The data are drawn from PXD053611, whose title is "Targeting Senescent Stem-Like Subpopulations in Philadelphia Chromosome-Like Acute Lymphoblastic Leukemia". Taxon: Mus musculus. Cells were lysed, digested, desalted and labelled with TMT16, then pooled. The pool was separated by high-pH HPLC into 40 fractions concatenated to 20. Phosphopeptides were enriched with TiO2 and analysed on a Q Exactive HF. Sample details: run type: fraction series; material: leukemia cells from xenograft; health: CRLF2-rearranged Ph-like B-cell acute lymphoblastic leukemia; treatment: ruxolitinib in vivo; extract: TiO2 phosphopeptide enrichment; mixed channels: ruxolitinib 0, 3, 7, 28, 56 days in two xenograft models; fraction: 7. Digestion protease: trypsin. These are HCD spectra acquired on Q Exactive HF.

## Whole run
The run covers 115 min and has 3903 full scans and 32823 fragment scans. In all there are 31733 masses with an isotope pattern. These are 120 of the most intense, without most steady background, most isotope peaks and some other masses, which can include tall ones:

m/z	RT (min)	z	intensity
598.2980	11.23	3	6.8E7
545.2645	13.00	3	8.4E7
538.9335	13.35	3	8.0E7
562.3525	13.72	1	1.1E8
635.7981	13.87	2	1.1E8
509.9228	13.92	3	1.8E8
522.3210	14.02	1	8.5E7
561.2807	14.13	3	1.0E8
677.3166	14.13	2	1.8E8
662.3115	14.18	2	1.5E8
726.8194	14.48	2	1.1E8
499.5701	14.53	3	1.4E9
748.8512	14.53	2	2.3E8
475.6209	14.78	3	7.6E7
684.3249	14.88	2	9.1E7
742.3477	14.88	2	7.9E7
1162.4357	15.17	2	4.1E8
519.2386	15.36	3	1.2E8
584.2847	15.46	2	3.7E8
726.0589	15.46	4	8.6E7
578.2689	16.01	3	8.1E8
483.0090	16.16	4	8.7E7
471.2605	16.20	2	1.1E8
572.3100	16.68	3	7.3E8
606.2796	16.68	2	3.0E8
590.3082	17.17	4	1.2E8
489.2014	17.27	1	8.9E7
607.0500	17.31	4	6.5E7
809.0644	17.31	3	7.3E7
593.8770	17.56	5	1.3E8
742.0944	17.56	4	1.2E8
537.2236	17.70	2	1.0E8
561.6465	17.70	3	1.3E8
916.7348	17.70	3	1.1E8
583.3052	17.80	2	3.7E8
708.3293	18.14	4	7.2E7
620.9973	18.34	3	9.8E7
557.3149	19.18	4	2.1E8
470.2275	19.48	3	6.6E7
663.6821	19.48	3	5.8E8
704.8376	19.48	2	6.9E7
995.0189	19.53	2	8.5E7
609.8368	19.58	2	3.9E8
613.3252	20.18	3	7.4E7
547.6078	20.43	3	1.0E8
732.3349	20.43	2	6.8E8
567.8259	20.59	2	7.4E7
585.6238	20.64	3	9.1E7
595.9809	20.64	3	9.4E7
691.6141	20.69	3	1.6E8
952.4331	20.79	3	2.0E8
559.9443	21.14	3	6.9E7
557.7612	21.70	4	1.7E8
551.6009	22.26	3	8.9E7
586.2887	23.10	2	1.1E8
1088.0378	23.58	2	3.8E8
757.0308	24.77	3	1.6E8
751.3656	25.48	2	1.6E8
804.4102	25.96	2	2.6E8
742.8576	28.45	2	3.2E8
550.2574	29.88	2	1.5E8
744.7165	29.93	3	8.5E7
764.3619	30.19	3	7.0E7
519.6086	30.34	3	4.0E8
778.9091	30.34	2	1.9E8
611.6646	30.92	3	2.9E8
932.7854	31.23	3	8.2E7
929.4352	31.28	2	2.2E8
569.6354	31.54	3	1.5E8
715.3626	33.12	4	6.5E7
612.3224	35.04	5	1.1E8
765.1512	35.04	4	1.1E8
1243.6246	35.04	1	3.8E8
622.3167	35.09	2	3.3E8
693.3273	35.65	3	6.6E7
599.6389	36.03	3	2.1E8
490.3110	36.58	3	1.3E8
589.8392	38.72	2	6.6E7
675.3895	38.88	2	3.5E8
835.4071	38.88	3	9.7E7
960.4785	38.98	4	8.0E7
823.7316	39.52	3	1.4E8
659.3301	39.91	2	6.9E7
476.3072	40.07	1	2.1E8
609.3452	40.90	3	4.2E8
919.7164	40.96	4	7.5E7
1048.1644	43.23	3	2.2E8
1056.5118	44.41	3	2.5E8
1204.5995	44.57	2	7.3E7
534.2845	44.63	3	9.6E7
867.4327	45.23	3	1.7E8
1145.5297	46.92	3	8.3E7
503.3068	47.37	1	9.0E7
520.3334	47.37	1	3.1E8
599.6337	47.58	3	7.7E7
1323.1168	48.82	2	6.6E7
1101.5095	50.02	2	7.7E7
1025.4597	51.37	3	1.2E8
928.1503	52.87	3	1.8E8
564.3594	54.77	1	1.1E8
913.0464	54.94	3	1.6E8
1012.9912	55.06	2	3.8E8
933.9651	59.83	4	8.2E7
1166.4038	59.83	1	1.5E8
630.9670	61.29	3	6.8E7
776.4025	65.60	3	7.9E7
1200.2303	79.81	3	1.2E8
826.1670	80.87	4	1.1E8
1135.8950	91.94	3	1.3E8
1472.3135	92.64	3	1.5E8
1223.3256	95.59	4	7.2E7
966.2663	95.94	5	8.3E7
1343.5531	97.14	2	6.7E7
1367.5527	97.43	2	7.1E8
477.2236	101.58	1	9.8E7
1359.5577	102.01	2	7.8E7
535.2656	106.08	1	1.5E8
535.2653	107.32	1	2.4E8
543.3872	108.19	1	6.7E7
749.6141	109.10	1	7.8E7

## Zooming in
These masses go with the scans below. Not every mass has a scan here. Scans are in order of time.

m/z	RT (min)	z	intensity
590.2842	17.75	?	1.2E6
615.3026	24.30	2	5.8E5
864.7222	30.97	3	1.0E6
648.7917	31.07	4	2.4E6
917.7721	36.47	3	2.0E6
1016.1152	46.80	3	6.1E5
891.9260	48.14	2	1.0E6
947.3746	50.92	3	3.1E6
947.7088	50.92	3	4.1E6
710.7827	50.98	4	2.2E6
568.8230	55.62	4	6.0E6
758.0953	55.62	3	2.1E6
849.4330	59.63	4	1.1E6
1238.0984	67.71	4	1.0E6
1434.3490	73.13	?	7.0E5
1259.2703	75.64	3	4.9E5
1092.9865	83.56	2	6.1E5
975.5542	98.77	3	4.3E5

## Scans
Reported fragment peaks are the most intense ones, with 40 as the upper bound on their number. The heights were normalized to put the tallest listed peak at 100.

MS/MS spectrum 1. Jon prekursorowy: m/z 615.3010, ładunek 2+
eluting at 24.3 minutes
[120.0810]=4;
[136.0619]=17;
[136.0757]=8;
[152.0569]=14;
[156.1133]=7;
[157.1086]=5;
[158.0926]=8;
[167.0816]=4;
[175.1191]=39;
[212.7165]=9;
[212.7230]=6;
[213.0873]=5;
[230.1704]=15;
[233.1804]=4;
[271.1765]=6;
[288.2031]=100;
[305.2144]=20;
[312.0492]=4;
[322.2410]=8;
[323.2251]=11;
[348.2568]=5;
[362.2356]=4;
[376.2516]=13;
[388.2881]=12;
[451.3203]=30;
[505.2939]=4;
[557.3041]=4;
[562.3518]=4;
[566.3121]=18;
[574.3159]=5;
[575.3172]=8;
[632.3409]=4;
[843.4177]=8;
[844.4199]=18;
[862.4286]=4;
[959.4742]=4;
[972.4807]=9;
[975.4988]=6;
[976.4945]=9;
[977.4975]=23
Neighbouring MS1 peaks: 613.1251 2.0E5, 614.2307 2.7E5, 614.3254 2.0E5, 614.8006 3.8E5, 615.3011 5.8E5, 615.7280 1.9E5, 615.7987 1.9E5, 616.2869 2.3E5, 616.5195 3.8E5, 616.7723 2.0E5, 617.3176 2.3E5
Annotated peaks: no ion series assigned
Peptide: unknown

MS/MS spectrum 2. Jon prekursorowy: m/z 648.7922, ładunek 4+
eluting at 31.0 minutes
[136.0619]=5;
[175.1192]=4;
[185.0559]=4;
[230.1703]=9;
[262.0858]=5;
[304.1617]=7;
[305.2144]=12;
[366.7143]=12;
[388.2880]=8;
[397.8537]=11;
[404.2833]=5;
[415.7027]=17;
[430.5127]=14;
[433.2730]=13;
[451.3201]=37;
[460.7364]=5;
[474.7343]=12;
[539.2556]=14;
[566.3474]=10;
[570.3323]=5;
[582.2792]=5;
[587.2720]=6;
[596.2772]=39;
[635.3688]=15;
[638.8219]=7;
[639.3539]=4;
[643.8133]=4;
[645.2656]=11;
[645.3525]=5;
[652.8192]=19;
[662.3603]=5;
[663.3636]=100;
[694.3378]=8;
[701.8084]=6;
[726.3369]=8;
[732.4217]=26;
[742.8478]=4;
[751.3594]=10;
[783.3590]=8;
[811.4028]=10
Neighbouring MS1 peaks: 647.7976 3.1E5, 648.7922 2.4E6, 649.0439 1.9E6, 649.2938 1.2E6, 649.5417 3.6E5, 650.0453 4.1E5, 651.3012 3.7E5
Annotated peaks:
451.3201,y1
566.3474,y2
415.7027,y4++
433.2730,b1
570.3323,b2
645.2656,b8++
430.5127,b8+++
701.8084,b9++
635.3688,y3-H3PO4
732.4217,y4-H3PO4
366.7143,y4-H3PO4++
639.3539,b3-H3PO4
811.4028,b5-H3PO4
474.7343,b6-H3PO4++
539.2556,b7-H3PO4++
596.2772,b8-H3PO4++
652.8192,b9-H3PO4++
726.3369,b10-H3PO4++
783.3590,b11-H3PO4++
262.0858,M(ox)N internal
305.2144,tag ion
Peptide: (tmtpro)-QHS(ph)GDHENLM(ox)NVPS(ph)DK(tmtpro) 0.99

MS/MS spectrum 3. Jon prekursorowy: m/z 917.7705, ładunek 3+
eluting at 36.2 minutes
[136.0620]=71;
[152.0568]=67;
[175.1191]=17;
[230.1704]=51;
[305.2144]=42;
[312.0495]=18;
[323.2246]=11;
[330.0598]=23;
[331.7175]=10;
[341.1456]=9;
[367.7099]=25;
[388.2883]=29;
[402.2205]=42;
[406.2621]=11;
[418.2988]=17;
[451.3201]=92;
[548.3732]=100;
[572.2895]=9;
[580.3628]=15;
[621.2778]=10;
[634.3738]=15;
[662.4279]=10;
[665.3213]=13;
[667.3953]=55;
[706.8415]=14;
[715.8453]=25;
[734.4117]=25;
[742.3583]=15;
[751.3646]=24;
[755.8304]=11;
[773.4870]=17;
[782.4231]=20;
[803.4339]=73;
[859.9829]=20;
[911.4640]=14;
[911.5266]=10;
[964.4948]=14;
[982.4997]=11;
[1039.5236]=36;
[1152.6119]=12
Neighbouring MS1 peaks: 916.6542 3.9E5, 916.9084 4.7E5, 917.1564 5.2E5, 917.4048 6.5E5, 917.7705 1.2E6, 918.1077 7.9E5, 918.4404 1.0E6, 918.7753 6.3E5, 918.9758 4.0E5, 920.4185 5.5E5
Annotated peaks:
451.3201,y1
580.3628,y2
667.3953,y3
782.4231,y4
911.4640,y5
982.4997,y6
1039.5236,y7
1152.6119,y8
406.2621,b1
734.4117,b4
367.7099,b4++
621.2778,b8++
964.4948,y6-H2O
803.4339,b5-H3PO4
402.2205,b5-H3PO4++
572.2895,b8-H3PO4++
665.3213,b10-H3PO4++
715.8453,b11-H3PO4++
755.8304,b11-H2O++
751.3646,b12-H3PO4++
341.1456,PEN internal
305.2144,tag ion
Peptide: (tmtpro)-TGRDS(ph)PENGETAIGAEDSEK(tmtpro) 0.99

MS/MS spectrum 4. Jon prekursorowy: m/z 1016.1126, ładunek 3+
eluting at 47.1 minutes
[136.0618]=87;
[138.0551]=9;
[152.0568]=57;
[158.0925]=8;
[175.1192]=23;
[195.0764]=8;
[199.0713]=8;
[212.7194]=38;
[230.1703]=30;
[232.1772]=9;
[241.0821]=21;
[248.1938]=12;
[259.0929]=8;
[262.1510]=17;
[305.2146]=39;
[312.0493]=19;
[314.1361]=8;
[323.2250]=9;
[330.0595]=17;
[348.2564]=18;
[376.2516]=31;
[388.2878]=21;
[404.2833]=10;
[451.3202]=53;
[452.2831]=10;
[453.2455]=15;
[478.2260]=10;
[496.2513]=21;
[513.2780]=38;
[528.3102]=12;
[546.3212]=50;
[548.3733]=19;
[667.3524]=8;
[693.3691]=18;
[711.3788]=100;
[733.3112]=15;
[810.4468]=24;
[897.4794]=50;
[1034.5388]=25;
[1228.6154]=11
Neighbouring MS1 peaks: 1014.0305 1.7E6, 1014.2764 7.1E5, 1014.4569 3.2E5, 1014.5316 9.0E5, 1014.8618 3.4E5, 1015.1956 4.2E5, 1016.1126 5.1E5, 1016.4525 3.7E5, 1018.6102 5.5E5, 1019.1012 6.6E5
Annotated peaks:
175.1192,y1
262.1510,y2
513.2780,y5
711.3788,y7
810.4468,y8
897.4794,y9
1034.5388,y10
1228.6154,y12
376.2516,b1
158.0925,y1-NH3
496.2513,y5-NH3
693.3691,y7-H2O
546.3212,b3-H3PO4
348.2564,a1
305.2146,tag ion
Peptide: (tmtpro)-ATS(ph)PSSS(ph)VSGDFDDGHHSVPTPGPSR with an M+1 precursor 0.20 / (tmtpro)-ATS(ph)PSS(ph)SVSGDFDDGHHSVPTPGPSR with an M+1 precursor 0.20 / (tmtpro)-ATS(ph)PS(ph)SSVSGDFDDGHHSVPTPGPSR with an M+1 precursor 0.20 / (tmtpro)-ATS(ph)PSSSVS(ph)GDFDDGHHSVPTPGPSR with an M+1 precursor 0.15

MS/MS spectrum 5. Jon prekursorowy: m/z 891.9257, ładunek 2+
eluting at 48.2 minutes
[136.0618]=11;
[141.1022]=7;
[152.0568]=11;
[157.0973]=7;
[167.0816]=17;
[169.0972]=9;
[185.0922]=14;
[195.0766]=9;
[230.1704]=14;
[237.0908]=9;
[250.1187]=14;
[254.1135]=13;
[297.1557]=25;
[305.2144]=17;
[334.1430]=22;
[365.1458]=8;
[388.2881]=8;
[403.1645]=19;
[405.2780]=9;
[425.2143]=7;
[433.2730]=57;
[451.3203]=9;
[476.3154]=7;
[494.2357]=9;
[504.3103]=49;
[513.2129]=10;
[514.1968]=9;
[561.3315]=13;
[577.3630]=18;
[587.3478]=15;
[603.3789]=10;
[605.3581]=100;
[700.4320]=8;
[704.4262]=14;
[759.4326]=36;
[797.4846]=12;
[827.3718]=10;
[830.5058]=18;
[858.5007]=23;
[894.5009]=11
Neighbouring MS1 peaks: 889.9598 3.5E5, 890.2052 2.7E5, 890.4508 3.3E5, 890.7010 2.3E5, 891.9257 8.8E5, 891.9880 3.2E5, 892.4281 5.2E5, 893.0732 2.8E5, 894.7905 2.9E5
Annotated peaks:
237.0908,y2
334.1430,y3
433.2730,b1
504.3103,b2
605.3581,b3
759.4326,b5
858.5007,b6
403.1645,y4-H3PO4
827.3718,y8-H3PO4
587.3478,b3-H2O
405.2780,a1
476.3154,a2
577.3630,a3
830.5058,a6
141.1022,PA-CO internal
157.0973,GV internal
167.0816,PS-H2O internal
169.0972,PA internal
185.0922,PS internal
297.1557,PAQ internal
425.2143,PAQQ internal
305.2144,tag ion
Peptide: (tmtpro)-QATPGVPAQQS(ph)PSM 0.99

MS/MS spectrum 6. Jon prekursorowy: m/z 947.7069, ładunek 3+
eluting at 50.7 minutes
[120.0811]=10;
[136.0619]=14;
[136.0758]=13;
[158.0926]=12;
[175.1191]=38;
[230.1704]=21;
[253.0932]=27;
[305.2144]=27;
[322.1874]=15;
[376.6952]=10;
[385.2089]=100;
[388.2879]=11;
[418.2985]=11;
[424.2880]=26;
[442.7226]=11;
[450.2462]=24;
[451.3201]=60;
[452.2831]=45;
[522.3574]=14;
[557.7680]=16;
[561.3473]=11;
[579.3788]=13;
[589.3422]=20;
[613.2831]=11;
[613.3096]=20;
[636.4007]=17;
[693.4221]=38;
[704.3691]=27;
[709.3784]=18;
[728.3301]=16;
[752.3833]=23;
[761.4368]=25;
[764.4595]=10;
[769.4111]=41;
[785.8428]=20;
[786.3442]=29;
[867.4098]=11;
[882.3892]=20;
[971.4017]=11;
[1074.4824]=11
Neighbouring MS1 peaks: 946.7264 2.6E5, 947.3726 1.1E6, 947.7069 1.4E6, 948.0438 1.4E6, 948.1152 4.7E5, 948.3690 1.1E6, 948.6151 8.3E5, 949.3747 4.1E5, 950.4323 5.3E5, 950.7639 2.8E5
Annotated peaks:
175.1191,y1
322.1874,y2
450.2462,y3
769.4111,y5
385.2089,y5++
442.7226,y6++
557.7680,y8++
452.2831,b1
589.3422,b2
704.3691,b3
158.0926,y1-NH3
752.3833,y5-NH3
376.6952,y5-NH3++
867.4098,y6-NH3
613.2831,y9-H2O++
728.3301,y11-H3PO4++
785.8428,y12-H3PO4++
1074.4824,b7-H3PO4
424.2880,a1
561.3473,a2
253.0932,HD internal
120.0811,immonium F
136.0758,immonium Y
305.2144,tag ion
786.3442,y12-H3PO4++ iso1
Peptide: (tmtpro)-FHDS(ph)EGDDT(ph)EETEDYRQFR with an M+1 precursor 0.70 / (tmtpro)-FHDS(ph)EGDDTEET(ph)EDYRQFR with an M+1 precursor 0.30

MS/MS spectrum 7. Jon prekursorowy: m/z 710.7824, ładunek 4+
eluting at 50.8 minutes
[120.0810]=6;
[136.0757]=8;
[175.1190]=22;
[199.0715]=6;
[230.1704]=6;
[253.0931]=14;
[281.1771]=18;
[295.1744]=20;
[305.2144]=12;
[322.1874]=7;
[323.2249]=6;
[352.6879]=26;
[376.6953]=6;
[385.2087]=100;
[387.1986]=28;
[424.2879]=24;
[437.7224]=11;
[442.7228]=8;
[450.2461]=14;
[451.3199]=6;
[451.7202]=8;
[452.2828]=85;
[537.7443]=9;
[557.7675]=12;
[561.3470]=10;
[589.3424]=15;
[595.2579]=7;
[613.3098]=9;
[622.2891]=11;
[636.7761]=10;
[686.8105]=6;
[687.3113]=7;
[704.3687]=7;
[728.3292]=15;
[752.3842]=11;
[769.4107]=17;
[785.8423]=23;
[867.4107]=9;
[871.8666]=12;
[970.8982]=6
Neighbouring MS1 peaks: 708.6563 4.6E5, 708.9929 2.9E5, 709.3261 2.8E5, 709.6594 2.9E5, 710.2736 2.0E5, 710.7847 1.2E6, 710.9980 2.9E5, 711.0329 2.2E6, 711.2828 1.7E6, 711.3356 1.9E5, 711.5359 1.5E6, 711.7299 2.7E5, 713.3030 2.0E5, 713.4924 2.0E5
Annotated peaks:
175.1190,y1
322.1874,y2
450.2461,y3
769.4107,y5
385.2087,y5++
442.7228,y6++
557.7675,y8++
622.2891,y9++
686.8105,y10++
452.2828,b1
589.3424,b2
295.1744,b2++
704.3687,b3
352.6879,b3++
752.3842,y5-NH3
376.6953,y5-NH3++
867.4107,y6-NH3
728.3292,y11-H3PO4++
785.8423,y12-H3PO4++
871.8666,y14-H3PO4++
387.1986,b4-H3PO4++
451.7202,b5-H3PO4++
537.7443,b7-H3PO4++
595.2579,b8-H3PO4++
424.2879,a1
561.3470,a2
253.0931,HD internal
120.0810,immonium F
136.0757,immonium Y
305.2144,tag ion
687.3113,y10++ iso1
Peptide: (tmtpro)-FHDS(ph)EGDDT(ph)EETEDYRQFR 0.99

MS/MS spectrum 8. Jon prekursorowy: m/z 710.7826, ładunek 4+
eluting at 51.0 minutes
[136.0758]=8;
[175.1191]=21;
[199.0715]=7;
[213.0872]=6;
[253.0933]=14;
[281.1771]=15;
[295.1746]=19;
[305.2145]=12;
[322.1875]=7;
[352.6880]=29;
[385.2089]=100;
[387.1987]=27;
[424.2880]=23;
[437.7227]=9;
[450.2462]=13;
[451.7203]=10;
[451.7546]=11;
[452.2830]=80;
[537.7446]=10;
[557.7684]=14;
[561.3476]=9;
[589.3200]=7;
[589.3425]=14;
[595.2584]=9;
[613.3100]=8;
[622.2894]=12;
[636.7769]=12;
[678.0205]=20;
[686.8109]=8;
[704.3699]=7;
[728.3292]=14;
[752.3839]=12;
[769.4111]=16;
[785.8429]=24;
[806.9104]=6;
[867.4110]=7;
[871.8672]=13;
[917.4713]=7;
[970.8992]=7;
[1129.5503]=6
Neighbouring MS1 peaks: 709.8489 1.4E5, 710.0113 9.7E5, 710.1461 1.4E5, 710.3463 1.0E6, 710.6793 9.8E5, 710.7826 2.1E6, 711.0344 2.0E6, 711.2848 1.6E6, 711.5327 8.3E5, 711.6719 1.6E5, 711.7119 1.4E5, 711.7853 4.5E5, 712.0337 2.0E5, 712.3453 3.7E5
The same precursor as scan 7 and at about the same time. Shared peaks include scan 7's y1, y2, y3, y5, y5++, y8++, y9++ and y10++.
Annotated peaks:
175.1191,y1
322.1875,y2
450.2462,y3
769.4111,y5
385.2089,y5++
557.7684,y8++
622.2894,y9++
686.8109,y10++
452.2830,b1
589.3425,b2
295.1746,b2++
704.3699,b3
352.6880,b3++
589.3200,y4-NH3
752.3839,y5-NH3
867.4110,y6-NH3
728.3292,y11-H3PO4++
785.8429,y12-H3PO4++
871.8672,y14-H3PO4++
387.1987,b4-H3PO4++
451.7203,b5-H3PO4++
537.7446,b7-H3PO4++
595.2584,b8-H3PO4++
424.2880,a1
561.3476,a2
253.0933,HD internal
136.0758,immonium Y
305.2145,tag ion
Peptide: (tmtpro)-FHDS(ph)EGDDT(ph)EETEDYRQFR 0.99

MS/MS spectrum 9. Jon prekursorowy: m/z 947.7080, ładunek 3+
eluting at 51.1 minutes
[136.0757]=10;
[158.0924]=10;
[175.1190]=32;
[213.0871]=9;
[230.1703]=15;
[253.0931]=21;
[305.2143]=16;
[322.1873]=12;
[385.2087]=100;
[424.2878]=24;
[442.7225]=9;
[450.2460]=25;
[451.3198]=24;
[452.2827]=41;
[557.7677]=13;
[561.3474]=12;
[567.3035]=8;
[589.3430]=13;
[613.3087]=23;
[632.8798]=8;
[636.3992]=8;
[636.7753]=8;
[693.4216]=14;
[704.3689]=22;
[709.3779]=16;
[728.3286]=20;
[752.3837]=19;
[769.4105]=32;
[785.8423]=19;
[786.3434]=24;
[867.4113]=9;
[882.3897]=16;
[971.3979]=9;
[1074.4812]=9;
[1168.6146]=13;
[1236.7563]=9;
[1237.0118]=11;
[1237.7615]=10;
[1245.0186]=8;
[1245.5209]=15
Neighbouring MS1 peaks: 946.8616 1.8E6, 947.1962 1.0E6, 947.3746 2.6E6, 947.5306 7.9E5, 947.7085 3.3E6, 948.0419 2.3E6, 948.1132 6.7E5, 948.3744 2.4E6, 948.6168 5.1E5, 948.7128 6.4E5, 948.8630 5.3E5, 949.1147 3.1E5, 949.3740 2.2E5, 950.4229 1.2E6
Annotated peaks:
175.1190,y1
322.1873,y2
450.2460,y3
769.4105,y5
385.2087,y5++
442.7225,y6++
557.7677,y8++
452.2827,b1
589.3430,b2
704.3689,b3
158.0924,y1-NH3
752.3837,y5-NH3
867.4113,y6-NH3
728.3286,y11-H3PO4++
785.8423,y12-H3PO4++
1074.4812,b7-H3PO4
424.2878,a1
561.3474,a2
253.0931,HD internal
136.0757,immonium Y
305.2143,tag ion
786.3434,y12-H3PO4++ iso1
Peptide: (tmtpro)-FHDS(ph)EGDDT(ph)EETEDYRQFR with an M+1 precursor 0.90 / (tmtpro)-FHDS(ph)EGDDTEET(ph)EDYRQFR with an M+1 precursor 0.10

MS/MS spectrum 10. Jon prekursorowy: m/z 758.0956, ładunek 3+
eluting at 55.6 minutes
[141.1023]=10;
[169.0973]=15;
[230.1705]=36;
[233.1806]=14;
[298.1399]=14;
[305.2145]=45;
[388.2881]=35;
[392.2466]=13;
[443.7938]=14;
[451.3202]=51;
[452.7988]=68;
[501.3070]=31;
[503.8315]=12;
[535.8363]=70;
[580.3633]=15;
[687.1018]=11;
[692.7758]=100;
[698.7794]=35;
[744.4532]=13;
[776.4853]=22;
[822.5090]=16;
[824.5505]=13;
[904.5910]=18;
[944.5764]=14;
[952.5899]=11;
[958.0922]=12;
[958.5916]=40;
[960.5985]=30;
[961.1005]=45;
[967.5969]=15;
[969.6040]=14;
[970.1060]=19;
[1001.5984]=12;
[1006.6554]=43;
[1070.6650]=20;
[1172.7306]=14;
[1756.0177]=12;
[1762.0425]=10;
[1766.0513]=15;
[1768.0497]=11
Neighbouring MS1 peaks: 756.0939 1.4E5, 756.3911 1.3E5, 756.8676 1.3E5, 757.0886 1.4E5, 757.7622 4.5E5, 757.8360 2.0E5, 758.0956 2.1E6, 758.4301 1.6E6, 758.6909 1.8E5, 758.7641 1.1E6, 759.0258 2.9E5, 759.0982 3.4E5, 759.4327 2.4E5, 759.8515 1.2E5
Annotated peaks:
451.3202,y1
904.5910,y5
452.7988,y5++
392.2466,b1
824.5505,b2
443.7938,y5-H2O++
1070.6650,y7-H3PO4
535.8363,y7-H3PO4++
1006.6554,b4-H3PO4
503.8315,b4-H3PO4++
305.2145,tag ion
Peptide: (tmtpro)-SK(tmtpro)LS(ph)PS(ph)PSLRK(tmtpro) 0.98

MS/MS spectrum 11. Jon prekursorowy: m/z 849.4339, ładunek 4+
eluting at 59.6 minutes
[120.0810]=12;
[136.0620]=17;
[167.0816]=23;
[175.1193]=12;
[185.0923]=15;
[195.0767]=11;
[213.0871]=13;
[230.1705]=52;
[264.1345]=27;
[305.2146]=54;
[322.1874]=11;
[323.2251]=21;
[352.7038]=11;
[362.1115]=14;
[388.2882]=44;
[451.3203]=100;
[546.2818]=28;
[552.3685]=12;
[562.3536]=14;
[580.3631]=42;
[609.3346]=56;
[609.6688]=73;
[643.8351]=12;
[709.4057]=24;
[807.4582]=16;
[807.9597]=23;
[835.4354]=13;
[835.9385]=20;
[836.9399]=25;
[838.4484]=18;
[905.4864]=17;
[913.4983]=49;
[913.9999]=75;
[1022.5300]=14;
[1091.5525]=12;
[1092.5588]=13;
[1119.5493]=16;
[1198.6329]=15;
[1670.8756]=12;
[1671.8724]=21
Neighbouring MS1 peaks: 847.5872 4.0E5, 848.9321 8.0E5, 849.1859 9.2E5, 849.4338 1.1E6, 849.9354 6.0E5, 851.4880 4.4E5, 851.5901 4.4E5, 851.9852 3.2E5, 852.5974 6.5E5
Annotated peaks:
451.3203,y1
835.4354,y12++
1091.5525,b8
305.2146,tag ion
835.9385,y12++ iso1
1092.5588,b8 iso1
Peptide: (tmtpro)-AEDGSVIDYELIDQ(deam)DARELYDAGVK(tmtpro) with an M+1 precursor 0.55

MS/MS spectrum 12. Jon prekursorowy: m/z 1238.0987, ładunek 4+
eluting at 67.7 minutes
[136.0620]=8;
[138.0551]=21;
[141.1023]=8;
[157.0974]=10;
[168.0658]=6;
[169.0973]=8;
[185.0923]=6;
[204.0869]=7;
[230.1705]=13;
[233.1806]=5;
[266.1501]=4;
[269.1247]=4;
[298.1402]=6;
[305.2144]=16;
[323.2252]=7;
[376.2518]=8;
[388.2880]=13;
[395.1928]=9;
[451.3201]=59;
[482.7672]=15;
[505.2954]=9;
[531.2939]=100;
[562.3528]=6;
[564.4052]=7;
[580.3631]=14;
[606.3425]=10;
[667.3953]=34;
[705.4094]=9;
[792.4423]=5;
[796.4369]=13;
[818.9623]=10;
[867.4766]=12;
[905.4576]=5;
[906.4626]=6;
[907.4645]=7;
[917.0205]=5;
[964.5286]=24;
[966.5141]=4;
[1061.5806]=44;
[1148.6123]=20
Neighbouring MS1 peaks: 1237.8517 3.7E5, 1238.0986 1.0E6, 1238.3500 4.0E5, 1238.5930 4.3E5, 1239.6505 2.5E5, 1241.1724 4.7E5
Annotated peaks:
451.3201,y1
580.3631,y2
667.3953,y3
796.4369,y4
867.4766,y5
964.5286,y6
482.7672,y6++
1061.5806,y7
531.2939,y7++
1148.6123,y8
376.2518,b1
505.2954,b2
606.3425,b3
705.4094,b4
792.4423,b5
562.3528,y2-H2O
818.9623,b10-H3PO4++
907.4645,b11-H2O++
917.0205,b12-H3PO4++
141.1023,AP-CO internal
157.0974,SP-CO internal
169.0973,AP internal
185.0923,SP internal
266.1501,PPA internal
269.1247,PGN internal
298.1402,PAE internal
395.1928,PPAE internal
305.2144,tag ion
Peptide: (tmtpro)-AETVSQSQK(tmtpro)S(ph)PVSNYSEC(cam)DAPGNSNSSVSISPPAESEK(tmtpro) with an M+2 precursor 0.55 / (tmtpro)-AETVSQS(ph)QK(tmtpro)SPVSNYSEC(cam)DAPGNSNSSVSISPPAESEK(tmtpro) with an M+2 precursor 0.20

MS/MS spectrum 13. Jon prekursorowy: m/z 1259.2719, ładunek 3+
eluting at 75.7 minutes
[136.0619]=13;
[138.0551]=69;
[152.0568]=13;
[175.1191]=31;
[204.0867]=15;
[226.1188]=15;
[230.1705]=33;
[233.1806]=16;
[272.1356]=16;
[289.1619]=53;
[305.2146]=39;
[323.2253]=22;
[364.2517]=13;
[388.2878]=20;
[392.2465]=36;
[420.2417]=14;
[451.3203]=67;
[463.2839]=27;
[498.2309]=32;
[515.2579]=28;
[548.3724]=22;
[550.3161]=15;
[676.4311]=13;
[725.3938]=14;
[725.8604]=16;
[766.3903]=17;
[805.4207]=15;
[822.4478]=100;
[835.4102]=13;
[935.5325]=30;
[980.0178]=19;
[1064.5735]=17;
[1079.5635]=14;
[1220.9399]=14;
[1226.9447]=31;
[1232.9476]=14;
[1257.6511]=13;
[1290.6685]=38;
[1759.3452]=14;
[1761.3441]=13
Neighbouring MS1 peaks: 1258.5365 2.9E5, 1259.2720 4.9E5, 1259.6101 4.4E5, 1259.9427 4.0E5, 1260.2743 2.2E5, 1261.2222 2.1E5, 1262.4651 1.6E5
Annotated peaks:
175.1191,y1
289.1619,y2
515.2579,y4
725.3938,y6
822.4478,y7
935.5325,y8
1064.5735,y9
1290.6685,y11
980.0178,y17++
1079.5635,y19++
392.2465,b1
272.1356,y2-NH3
498.2309,y4-NH3
805.4207,y7-NH3
364.2517,a1
226.1188,QP internal
305.2146,tag ion
Peptide: (tmtpro)-SPSS(ph)ESEAENVDAQPQSTVRPEEIPPIPENR with an M+2 precursor 0.30 / (tmtpro)-SPS(ph)SESEAENVDAQPQSTVRPEEIPPIPENR with an M+2 precursor 0.25 / (tmtpro)-SPSSES(ph)EAENVDAQPQSTVRPEEIPPIPENR with an M+2 precursor 0.25 / (tmtpro)-S(ph)PSSESEAENVDAQPQSTVRPEEIPPIPENR with an M+2 precursor 0.05

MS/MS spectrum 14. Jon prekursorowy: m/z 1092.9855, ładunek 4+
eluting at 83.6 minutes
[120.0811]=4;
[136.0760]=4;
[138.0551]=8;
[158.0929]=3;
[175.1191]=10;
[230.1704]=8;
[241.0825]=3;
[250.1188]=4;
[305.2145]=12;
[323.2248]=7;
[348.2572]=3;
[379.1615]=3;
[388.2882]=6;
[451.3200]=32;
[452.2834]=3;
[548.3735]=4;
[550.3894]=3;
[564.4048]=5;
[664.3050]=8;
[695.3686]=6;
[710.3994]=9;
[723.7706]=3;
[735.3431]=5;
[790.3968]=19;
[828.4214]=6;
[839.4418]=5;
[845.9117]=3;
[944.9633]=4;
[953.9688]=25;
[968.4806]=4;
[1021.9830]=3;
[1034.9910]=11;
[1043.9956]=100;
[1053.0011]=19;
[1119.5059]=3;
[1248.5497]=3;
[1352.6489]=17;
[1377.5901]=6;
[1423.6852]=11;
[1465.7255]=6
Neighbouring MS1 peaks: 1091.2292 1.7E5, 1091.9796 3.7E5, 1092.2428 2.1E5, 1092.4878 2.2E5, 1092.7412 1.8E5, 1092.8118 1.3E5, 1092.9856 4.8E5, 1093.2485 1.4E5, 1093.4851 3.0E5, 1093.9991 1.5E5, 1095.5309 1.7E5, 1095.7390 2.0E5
Annotated peaks:
175.1191,y1
828.4214,y7
1465.7255,y14
452.2834,b1
695.3686,b3
158.0929,y1-NH3
120.0811,immonium F
305.2145,tag ion
Peptide: (tmtpro)-FQDSS(ph)SEEEDIAEEADHS(ph)K(tmtpro)PSPGEAVPENEAIR with an M+1 precursor 0.10 / (tmtpro)-FQDS(ph)SSEEEDIAEEADHS(ph)K(tmtpro)PSPGEAVPENEAIR with an M+1 precursor 0.10 / (tmtpro)-FQDSS(ph)S(ph)EEEDIAEEADHSK(tmtpro)PSPGEAVPENEAIR with an M+1 precursor 0.10 / (tmtpro)-FQDS(ph)S(ph)SEEEDIAEEADHSK(tmtpro)PSPGEAVPENEAIR with an M+1 precursor 0.10

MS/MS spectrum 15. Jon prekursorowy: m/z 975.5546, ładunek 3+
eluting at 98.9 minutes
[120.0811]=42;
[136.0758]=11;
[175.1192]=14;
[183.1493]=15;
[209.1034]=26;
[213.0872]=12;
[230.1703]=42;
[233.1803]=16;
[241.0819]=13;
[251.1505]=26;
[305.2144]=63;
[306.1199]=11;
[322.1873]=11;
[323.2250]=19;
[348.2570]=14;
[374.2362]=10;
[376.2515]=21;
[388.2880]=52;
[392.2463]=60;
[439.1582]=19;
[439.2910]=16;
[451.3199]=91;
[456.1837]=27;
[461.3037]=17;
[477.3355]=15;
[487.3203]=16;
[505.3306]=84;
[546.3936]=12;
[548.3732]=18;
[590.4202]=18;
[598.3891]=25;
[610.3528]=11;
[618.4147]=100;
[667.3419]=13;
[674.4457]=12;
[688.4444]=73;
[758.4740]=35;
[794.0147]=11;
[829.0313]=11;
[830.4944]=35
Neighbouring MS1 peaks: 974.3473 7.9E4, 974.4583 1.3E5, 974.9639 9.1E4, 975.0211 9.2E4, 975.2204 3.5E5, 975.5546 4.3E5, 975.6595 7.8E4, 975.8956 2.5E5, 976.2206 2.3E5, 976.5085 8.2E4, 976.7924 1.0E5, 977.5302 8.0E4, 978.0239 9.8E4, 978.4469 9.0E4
Annotated peaks:
392.2463,b1
505.3306,b2
618.4147,b3
830.4944,b5
688.4444,b7++
829.0313,b10++
439.1582,y4-H2O
487.3203,b2-H2O
477.3355,a2
590.4202,a3
322.1873,LHA internal
758.4740,PDIK(tmtpro) internal
305.2144,tag ion
Peptide: (tmtpro)-SLIPDIK(tmtpro)PLAGQEAVVDLHADD 0.65

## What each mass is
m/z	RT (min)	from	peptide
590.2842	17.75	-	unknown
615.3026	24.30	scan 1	unknown
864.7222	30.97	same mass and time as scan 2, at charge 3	(tmtpro)-QHS(ph)GDHENLM(ox)NVPS(ph)DK(tmtpro)
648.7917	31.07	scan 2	(tmtpro)-QHS(ph)GDHENLM(ox)NVPS(ph)DK(tmtpro)
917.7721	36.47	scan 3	(tmtpro)-TGRDS(ph)PENGETAIGAEDSEK(tmtpro)
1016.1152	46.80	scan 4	(tmtpro)-ATS(ph)PSSS(ph)VSGDFDDGHHSVPTPGPSR with an M+1 precursor (only a guess)
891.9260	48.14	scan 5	(tmtpro)-QATPGVPAQQS(ph)PSM
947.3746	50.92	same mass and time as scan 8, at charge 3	(tmtpro)-FHDS(ph)EGDDT(ph)EETEDYRQFR
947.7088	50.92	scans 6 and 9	(tmtpro)-FHDS(ph)EGDDT(ph)EETEDYRQFR with an M+1 precursor (site uncertain)
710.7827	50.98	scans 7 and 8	(tmtpro)-FHDS(ph)EGDDT(ph)EETEDYRQFR
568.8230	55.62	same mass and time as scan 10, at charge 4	(tmtpro)-SK(tmtpro)LS(ph)PS(ph)PSLRK(tmtpro)
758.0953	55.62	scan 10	(tmtpro)-SK(tmtpro)LS(ph)PS(ph)PSLRK(tmtpro)
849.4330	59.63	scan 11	(tmtpro)-AEDGSVIDYELIDQ(deam)DARELYDAGVK(tmtpro) with an M+1 precursor (uncertain)
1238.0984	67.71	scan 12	(tmtpro)-AETVSQSQK(tmtpro)S(ph)PVSNYSEC(cam)DAPGNSNSSVSISPPAESEK(tmtpro) with an M+2 precursor (uncertain)
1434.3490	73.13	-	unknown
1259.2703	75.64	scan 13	(tmtpro)-SPSS(ph)ESEAENVDAQPQSTVRPEEIPPIPENR with an M+2 precursor (site uncertain)
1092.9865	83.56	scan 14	(tmtpro)-FQDSS(ph)SEEEDIAEEADHS(ph)K(tmtpro)PSPGEAVPENEAIR with an M+1 precursor (only a guess)
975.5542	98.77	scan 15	(tmtpro)-SLIPDIK(tmtpro)PLAGQEAVVDLHADD (uncertain)